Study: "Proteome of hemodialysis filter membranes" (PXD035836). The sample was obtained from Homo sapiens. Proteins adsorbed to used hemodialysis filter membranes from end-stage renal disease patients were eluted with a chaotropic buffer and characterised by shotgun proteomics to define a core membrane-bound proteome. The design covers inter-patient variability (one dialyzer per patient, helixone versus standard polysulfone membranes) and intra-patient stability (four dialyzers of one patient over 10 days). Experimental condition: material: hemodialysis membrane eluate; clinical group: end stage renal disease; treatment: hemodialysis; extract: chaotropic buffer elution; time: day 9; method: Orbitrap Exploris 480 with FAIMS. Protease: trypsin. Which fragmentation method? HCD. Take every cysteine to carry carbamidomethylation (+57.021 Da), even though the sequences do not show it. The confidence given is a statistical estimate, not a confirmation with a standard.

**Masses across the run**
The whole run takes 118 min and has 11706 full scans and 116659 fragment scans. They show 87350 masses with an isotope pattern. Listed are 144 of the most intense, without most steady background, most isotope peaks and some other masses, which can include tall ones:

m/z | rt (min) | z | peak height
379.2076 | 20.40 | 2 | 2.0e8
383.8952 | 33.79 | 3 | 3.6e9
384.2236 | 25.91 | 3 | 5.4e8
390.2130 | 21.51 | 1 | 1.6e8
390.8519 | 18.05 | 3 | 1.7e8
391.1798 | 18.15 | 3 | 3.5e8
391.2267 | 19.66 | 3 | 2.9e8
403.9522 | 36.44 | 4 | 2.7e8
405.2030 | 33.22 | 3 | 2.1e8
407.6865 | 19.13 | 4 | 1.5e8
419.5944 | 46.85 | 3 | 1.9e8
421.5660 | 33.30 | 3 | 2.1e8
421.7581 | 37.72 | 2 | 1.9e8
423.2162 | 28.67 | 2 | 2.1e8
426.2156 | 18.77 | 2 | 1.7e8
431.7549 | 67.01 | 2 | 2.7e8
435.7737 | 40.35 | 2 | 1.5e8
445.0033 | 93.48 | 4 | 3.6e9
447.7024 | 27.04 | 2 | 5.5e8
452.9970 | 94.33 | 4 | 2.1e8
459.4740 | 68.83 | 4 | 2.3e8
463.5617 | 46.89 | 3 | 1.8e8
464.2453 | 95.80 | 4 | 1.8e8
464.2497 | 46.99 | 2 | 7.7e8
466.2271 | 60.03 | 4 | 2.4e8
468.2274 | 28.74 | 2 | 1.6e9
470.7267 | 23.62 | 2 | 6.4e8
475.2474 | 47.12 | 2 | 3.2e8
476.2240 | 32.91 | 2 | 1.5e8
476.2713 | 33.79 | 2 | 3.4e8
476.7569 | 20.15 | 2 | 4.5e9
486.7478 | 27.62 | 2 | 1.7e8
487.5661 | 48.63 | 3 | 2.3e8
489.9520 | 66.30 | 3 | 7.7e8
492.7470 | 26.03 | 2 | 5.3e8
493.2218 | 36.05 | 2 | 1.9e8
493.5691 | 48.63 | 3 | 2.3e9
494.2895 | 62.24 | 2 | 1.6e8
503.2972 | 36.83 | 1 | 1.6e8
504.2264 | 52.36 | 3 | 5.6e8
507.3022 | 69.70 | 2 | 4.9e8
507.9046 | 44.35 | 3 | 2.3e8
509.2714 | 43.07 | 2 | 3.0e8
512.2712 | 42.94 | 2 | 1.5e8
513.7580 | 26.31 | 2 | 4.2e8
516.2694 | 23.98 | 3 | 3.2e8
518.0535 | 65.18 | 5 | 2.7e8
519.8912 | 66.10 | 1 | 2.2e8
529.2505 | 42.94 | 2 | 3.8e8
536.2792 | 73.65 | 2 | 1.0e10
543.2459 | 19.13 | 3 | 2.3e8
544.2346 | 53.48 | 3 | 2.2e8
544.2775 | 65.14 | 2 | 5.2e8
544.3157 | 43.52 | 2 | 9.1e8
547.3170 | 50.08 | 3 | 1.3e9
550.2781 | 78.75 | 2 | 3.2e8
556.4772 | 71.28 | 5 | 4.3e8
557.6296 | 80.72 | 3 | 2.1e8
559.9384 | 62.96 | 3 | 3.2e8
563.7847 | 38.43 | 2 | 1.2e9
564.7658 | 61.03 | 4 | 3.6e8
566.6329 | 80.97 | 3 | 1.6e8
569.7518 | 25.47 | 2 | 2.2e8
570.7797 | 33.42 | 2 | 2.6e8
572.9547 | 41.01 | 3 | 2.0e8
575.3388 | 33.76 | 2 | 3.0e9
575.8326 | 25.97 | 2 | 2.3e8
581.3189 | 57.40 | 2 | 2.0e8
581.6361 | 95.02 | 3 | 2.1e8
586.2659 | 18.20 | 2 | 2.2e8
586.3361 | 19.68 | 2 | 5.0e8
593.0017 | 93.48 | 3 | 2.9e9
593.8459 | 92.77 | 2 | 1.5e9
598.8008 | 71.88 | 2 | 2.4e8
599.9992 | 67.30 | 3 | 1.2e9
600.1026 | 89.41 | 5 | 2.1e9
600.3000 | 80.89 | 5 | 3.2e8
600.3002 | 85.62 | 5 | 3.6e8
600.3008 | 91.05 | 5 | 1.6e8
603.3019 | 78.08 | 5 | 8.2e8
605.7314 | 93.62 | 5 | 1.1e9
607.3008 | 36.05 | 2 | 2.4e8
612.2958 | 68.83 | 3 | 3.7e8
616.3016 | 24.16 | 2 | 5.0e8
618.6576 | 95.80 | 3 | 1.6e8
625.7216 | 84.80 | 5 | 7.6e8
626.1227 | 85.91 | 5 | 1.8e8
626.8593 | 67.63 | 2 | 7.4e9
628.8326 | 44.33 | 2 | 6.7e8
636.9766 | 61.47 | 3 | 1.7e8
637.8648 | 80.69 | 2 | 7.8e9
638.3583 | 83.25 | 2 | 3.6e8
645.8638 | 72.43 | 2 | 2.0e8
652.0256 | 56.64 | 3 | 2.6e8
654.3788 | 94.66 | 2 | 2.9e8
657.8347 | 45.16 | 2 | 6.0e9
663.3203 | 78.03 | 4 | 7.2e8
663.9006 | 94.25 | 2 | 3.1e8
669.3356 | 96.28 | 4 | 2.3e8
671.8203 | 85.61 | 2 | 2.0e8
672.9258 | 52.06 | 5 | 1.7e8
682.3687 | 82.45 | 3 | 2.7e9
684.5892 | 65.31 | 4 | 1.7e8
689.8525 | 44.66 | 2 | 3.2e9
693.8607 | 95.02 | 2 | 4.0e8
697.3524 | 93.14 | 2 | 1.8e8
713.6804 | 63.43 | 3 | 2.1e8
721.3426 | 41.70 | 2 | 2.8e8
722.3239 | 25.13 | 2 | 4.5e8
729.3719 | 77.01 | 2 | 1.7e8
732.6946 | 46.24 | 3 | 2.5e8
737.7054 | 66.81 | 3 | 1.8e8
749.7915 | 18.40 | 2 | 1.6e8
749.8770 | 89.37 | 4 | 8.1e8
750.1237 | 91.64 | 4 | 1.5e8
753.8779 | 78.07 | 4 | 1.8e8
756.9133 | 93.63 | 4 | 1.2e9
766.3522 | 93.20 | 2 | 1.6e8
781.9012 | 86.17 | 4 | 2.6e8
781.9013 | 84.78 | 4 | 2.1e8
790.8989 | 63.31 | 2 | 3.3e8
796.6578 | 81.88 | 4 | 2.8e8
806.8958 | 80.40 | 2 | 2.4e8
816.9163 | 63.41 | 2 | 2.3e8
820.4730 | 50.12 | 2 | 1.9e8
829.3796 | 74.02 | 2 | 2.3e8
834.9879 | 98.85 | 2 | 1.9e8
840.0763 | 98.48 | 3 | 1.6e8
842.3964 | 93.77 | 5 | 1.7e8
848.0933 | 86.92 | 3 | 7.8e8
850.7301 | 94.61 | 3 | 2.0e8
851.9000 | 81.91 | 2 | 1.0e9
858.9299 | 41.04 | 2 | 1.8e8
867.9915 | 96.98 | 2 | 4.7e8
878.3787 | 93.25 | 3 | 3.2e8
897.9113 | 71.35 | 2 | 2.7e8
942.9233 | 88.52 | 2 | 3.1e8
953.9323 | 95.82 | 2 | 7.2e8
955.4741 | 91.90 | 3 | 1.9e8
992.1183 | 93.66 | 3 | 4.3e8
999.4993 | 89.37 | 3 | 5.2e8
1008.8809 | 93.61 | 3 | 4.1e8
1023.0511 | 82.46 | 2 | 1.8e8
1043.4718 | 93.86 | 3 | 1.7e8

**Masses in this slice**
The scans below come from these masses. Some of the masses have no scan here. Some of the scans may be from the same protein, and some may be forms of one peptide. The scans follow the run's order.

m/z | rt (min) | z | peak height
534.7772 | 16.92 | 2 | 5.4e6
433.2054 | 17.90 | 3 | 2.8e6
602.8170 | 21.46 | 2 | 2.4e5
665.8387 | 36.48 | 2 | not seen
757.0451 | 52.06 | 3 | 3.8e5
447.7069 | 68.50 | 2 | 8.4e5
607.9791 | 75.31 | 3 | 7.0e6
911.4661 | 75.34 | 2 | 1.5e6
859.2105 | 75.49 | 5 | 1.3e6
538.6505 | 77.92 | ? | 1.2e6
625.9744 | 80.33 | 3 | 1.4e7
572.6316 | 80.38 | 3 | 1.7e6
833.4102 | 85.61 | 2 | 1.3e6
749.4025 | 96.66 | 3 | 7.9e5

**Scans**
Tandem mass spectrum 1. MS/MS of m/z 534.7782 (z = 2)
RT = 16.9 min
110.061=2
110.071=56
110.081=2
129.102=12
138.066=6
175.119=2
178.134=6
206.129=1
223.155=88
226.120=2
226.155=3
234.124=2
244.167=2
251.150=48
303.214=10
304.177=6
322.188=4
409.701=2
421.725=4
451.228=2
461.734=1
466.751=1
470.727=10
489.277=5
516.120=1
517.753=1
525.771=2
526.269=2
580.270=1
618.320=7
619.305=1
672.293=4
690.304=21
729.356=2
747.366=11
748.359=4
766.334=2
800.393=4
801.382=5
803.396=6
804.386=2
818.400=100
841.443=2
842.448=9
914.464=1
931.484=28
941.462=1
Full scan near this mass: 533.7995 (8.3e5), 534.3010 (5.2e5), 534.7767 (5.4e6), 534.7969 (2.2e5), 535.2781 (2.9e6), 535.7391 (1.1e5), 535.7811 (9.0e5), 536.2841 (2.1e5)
Peak labels: 303.21 y2 +RK; 489.28 y4 +AD; 618.32 y5 +E; 747.37 y6 +E; 818.40 y7 +A; 409.70 y7^2; 931.48 y8 +I; 251.15 b2 +HI; 322.19 b3 +A; 451.23 b4 +E; 226.12 b4^2; 580.27 b5 +E; 766.33 b7 +AD; 129.10 y1-H2O; 729.36 y6-H2O; 800.39 y7-H2O; 801.38 y7-NH3; 914.46 y8-NH3; 304.18 b3-H2O; 223.16 a2; 525.77 precursor-H2O^2; 526.27 precursor-NH3^2; 110.07 H immonium
Proposed peptide: HIAEEADRK
Confidence: 99%
Also possible: none in contention
From: Tropomyosin alpha-4 chain (TPM4, P67936) (or a close relative)

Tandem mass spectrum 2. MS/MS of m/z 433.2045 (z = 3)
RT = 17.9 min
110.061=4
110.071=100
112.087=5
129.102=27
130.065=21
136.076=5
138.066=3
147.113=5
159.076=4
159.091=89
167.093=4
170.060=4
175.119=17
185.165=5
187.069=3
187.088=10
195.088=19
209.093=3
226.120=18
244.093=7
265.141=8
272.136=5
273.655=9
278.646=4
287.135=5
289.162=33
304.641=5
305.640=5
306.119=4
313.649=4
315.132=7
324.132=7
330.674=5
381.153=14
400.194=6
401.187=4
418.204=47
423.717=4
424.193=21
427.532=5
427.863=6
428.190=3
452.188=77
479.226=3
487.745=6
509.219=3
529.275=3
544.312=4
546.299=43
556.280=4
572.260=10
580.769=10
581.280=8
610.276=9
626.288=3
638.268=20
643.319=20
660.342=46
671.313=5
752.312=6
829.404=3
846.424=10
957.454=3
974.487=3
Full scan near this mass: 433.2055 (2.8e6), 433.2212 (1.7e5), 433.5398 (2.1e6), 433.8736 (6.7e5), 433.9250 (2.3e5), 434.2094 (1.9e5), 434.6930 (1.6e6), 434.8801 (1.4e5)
Peak labels: 175.12 y1 +R; 289.16 y2 +N; 418.20 y3 +E; 546.30 y4 +K; 273.66 y4^2; 660.34 y5 +N; 330.67 y5^2; 846.42 y6 +W; 423.72 y6^2; 974.49 y8 +GA; 487.75 y8^2; 580.77 y10^2 +GE; 195.09 b2 +HG; 324.13 b3 +E; 381.15 b4 +G; 452.19 b5 +A; 638.27 b6 +W; 752.31 b7 +N; 272.14 y2-NH3; 400.19 y3-H2O; 529.28 y4-NH3; 265.14 y4-NH3^2; 643.32 y5-NH3; 829.40 y6-NH3; 957.45 y8-NH3; 479.23 y8-NH3^2; 572.26 y10-NH3^2; 306.12 b3-H2O; 167.09 a2; 424.19 a5; 610.28 a6; 427.53 precursor-NH3^3; 244.09 int(EN); 315.13 int(GEGA); 110.07 H immonium; 112.09 R-NH3 immonium; 159.09 W immonium; 427.86 precursor-NH3^3 isotope
Proposed peptide: HGEGAWNKENR
Confidence: 99%
Also possible: none in contention
From: Bisphosphoglycerate mutase (BPGM, P07738)

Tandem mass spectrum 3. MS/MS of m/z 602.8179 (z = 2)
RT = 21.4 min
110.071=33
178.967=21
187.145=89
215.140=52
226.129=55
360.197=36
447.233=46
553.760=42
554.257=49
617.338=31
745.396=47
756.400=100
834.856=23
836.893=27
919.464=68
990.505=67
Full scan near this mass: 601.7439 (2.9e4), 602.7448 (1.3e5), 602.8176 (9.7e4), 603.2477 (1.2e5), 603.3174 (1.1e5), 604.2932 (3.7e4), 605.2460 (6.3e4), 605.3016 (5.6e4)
Peak labels: 360.20 y3 +NAR; 447.23 y4 +S; 617.34 y6 +AV; 745.40 y7 +Q; 919.46 y9 +SS; 990.51 y10 +A; 215.14 b2 +TL; 187.15 a2
Proposed peptide: TLASSQAVSNAR
Confidence: 99%
Also possible: none in contention
From: Glyoxalase domain-containing protein 4 (GLOD4, Q9HC38)

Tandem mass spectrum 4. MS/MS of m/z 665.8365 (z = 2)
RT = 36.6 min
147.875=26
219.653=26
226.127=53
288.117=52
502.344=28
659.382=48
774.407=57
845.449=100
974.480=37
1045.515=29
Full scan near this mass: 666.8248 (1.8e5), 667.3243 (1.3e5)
Peak labels: 659.38 y6; 774.41 y7 +D; 845.45 y8 +A; 974.48 y9 +E; 1045.52 y10 +A
Proposed peptide: ERAEADVASLNR
Confidence: 90%
Also possible: none in contention
From: a variant or close relative of Tropomyosin alpha-4 chain (TPM4, P67936)

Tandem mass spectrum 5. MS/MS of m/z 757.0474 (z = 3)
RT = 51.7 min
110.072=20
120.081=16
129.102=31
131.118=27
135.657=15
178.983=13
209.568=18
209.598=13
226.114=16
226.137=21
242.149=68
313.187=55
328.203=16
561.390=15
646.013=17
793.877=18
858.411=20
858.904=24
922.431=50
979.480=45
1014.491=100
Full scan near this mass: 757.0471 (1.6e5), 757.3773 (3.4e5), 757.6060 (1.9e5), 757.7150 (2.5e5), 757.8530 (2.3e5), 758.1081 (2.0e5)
Peak labels: 793.88 y14^2; 858.41 y15^2 +Q(deam); 922.43 y16^2 +Q; 1014.49 y18^2 +AL; 242.15 b2 +IQ; 313.19 b3 +A; 979.48 b9-H2O
Proposed peptide: IQALQQ(deam)QADEAEDRAQGLQR
Confidence: 65%
Also possible: IQALQ(deam)QQADEAEDRAQGLQR [10%]; IQALQQQADEAEDRAQGLQ(deam)R [5%]
The site of the modification is ambiguous.
From: Tropomyosin alpha-4 chain (TPM4, P67936), if the peptide is right

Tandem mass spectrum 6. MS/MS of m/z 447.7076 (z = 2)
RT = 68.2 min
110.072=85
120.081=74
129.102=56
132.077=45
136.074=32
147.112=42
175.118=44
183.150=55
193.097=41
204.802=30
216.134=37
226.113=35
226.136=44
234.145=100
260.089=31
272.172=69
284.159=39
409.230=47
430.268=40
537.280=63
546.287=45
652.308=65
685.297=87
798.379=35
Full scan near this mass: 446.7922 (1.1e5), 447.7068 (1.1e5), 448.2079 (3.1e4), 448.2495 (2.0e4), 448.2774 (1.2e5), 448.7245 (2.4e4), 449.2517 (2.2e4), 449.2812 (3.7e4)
Peak labels: none made
Proposed peptide: no peptide assigned

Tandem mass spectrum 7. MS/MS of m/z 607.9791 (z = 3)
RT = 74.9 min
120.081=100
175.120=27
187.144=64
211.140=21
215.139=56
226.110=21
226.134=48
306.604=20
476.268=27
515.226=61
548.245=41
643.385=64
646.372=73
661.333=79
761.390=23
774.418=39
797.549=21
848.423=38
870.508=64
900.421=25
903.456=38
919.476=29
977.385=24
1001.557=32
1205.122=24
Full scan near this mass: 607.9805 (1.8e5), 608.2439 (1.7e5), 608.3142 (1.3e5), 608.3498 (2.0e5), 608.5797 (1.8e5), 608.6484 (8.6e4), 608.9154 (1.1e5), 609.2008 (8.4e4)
Peak labels: 175.12 y1 +R; 476.27 y4 +MVA; 646.37 y6 +GI; 761.39 y7 +D; 848.42 y8 +S; 919.48 y9 +A; 548.25 b4; 661.33 b5 +I; 774.42 b6 +L; 903.46 b7 +E; 120.08 F immonium
Proposed peptide: RFDEILEASDGIMVAR
Confidence: 99%
Also possible: none in contention
From: Pyruvate kinase PKM (PKM, P14618)

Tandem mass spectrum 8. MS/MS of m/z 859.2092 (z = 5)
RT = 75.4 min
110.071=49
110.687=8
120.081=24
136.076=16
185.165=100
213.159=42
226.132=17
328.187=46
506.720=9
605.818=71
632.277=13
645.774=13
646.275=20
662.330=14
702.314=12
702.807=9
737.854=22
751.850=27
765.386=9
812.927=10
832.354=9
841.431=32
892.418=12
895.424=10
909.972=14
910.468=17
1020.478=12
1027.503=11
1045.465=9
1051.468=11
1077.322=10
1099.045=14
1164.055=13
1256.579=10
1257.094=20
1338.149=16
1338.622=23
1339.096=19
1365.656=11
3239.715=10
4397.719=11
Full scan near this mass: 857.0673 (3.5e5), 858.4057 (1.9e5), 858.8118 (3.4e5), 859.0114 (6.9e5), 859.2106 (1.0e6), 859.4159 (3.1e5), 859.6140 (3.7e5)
Peak labels: 605.82 y10^2; 812.93 y14^2; 841.43 y15^2 +G; 909.97 y16^2 +H; 1099.05 y20^2; 1256.58 y23^2 +GEE; 1338.15 y24^2 +Y; 892.42 y24^3; 213.16 b2 +VL; 328.19 b3 +D; 1365.66 b12; 751.85 b13^2 +H; 185.17 a2; 110.07 H immonium; 120.08 F immonium; 136.08 Y immonium; 910.47 y16^2 isotope
Proposed peptide: VLDYDTSHIYTGHIYGEEGSFSHGSVIDGRFEGFIQTR picked at isotope +2
Confidence: 90%
Also possible: none in contention
From: Disintegrin and metalloproteinase domain-containing protein 10 (ADAM10, O14672)

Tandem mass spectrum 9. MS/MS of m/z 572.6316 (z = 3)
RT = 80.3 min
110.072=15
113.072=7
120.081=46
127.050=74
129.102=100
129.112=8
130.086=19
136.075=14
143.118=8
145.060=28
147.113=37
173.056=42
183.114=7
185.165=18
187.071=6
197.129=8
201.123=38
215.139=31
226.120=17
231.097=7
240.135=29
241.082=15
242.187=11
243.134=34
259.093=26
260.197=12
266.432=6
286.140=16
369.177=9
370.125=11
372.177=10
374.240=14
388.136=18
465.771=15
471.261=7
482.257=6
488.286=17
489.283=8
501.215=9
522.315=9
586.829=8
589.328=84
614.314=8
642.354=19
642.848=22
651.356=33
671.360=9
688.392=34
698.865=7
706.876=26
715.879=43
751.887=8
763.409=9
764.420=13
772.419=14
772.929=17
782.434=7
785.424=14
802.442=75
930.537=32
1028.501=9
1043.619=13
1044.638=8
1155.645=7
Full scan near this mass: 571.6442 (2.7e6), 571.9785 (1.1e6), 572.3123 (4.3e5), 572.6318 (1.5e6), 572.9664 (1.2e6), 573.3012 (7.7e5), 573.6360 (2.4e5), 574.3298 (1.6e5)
Peak labels: 147.11 y1 +K; 260.20 y2 +L; 374.24 y3 +N; 488.29 y4 +N; 589.33 y5 +T; 688.39 y6 +V; 802.44 y7 +N; 930.54 y8 +K; 465.77 y8^2; 1043.62 y9 +L; 522.32 y9^2; 586.83 y10^2 +E; 651.36 y11^2 +E; 715.88 y12^2 +E; 772.42 y13^2 +L; 173.06 b2 +GD; 286.14 b3 +L; 129.10 y1-H2O; 130.09 y1-NH3; 242.19 y2-H2O; 471.26 y4-NH3; 1155.65 y10-NH3; 642.35 y11-H2O^2; 642.85 y11-NH3^2; 706.88 y12-H2O^2; 763.41 y13-H2O^2; 145.06 a2; 183.11 int(VT-H2O); 201.12 int(VT); 215.14 int(LE-CO); 231.10 int(EE-CO); 241.08 int(EE-H2O); 243.13 int(LE); 259.09 int(EE); 370.13 int(EEE-H2O); 372.18 int(LEE); 388.14 int(EEE); 501.22 int(LEEE)
Proposed peptide: GDLEEELKNVTNNLK
Confidence: 99%
Also possible: none in contention
From: Tropomyosin alpha-4 chain (TPM4, P67936)

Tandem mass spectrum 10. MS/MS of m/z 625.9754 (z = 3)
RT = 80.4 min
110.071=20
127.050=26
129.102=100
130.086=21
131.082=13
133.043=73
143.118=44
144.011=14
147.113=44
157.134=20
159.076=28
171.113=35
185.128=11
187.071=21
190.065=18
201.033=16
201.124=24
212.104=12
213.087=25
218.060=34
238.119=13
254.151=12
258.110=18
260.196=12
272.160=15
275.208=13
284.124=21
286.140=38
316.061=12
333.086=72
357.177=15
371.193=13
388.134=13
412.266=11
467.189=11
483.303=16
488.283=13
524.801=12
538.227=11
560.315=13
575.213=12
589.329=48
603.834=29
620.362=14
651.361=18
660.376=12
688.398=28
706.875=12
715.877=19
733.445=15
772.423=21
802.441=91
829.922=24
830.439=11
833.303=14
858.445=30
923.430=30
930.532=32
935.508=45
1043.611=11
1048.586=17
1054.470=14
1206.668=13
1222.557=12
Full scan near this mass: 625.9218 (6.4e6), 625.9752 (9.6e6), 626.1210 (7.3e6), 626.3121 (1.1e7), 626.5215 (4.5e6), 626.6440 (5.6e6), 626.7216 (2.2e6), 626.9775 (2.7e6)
Against scan 9, this peptide measures about 160.03 Da heavier. The peaks in common include scan 9's y5, y6, y7, y8, y9, y11^2, y12^2 and y13^2. Moved by the same mass: that scan's b2 to 333.09 (b3 here).
Peak labels: 147.11 y1 +K; 260.20 y2 +L; 488.28 y4 +NN; 589.33 y5 +T; 688.40 y6 +V; 802.44 y7 +N; 930.53 y8 +K; 1043.61 y9 +L; 651.36 y11^2 +EE; 715.88 y12^2 +E; 772.42 y13^2 +L; 858.45 y15^2 +GD; 218.06 b2 +CG; 333.09 b3 +D; 575.21 b5 +LE; 833.30 b7 +EE; 129.10 y1-H2O; 130.09 y1-NH3; 706.88 y12-H2O^2; 133.04 a1; 190.07 a2; 201.12 int(VT); 286.14 int(GDL); 388.13 int(EEE)
Proposed peptide: CGDLEEELKNVTNNLK
Confidence: 99%
Also possible: none in contention
From: Tropomyosin alpha-4 chain (TPM4, P67936)

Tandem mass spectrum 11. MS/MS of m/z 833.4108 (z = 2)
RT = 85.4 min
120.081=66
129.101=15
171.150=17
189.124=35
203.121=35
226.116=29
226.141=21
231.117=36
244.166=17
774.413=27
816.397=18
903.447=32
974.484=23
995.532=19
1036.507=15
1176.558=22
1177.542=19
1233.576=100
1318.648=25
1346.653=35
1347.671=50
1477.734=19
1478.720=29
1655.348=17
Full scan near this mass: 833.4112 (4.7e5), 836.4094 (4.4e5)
Peak labels: 189.12 y2 +VA; 774.41 b6; 903.45 b7 +E; 974.48 b8 +A; 1176.56 b10 +SD; 1233.58 b11 +G; 1346.65 b12 +I; 203.12 int(MV-CO); 231.12 int(MV); 120.08 F immonium
Proposed peptide: RFDEILEASDGIMVA
Confidence: 99%
Also possible: none in contention
From: Pyruvate kinase PKM (PKM, P14618)

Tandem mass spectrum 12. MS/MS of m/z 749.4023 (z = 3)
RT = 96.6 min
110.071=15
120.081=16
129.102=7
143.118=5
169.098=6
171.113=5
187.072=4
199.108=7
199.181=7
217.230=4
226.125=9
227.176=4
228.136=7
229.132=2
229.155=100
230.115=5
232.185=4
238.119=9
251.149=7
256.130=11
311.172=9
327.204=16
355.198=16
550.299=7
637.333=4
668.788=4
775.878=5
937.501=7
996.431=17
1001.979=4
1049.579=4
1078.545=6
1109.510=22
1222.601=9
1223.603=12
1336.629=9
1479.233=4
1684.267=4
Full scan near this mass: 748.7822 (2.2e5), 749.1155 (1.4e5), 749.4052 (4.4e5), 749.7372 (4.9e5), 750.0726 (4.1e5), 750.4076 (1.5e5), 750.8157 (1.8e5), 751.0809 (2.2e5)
Peak labels: 229.16 y2 +PI; 251.15 b2 +HL; 550.30 b5 +EGI; 637.33 b6 +S; 996.43 b9 +DED; 1109.51 b10 +I; 1222.60 b11 +I; 1336.63 b12 +N; 775.88 b14^2 +IT; 143.12 int(GI-CO); 171.11 int(GI); 187.07 int(EG); 199.11 int(PT); 199.18 int(II-CO); 227.18 int(II); 228.14 int(IN); 238.12 int(PTG-H2O); 256.13 int(PTG); 355.20 int(PTGV); 110.07 H immonium; 1223.60 b11 isotope
Proposed peptide: HLEGISDEDIINITLPTGVPI
Confidence: 90%
Also possible: none in contention
From: Bisphosphoglycerate mutase (BPGM, P07738)

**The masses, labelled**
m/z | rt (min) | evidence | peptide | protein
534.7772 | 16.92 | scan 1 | HIAEEADRK | TPM4 (or a close relative)
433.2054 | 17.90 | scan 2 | HGEGAWNKENR | BPGM
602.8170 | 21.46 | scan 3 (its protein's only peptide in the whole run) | TLASSQAVSNAR | GLOD4 (rests on one peptide)
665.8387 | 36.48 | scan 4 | ERAEADVASLNR | a variant or close relative of TPM4
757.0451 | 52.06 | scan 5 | IQALQQ(deam)QADEAEDRAQGLQR (uncertain) | TPM4, if the peptide is right
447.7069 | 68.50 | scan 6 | unknown | -
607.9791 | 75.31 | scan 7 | RFDEILEASDGIMVAR | PKM
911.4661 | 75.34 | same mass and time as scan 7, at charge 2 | RFDEILEASDGIMVAR | PKM
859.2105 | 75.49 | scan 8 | VLDYDTSHIYTGHIYGEEGSFSHGSVIDGRFEGFIQTR picked at isotope +2 | ADAM10
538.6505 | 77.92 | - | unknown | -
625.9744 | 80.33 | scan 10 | CGDLEEELKNVTNNLK | TPM4
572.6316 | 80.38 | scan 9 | GDLEEELKNVTNNLK | TPM4
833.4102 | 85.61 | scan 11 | RFDEILEASDGIMVA | PKM
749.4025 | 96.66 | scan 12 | HLEGISDEDIINITLPTGVPI | BPGM

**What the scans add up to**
- Scans 1, 4, 9 and 10: 4 peptides of Tropomyosin alpha-4 chain (TPM4, P67936) or of its close relatives. Scan 5 may belong here too.
- Scans 2 and 12: 2 peptides of Bisphosphoglycerate mutase (BPGM, P07738). These scans cover residues 11-21 and 198-218 of its 259 residues.
- Scans 7 and 11: 2 peptides of Pyruvate kinase PKM (PKM, P14618). These scans cover residues 279-294 of its 531 residues.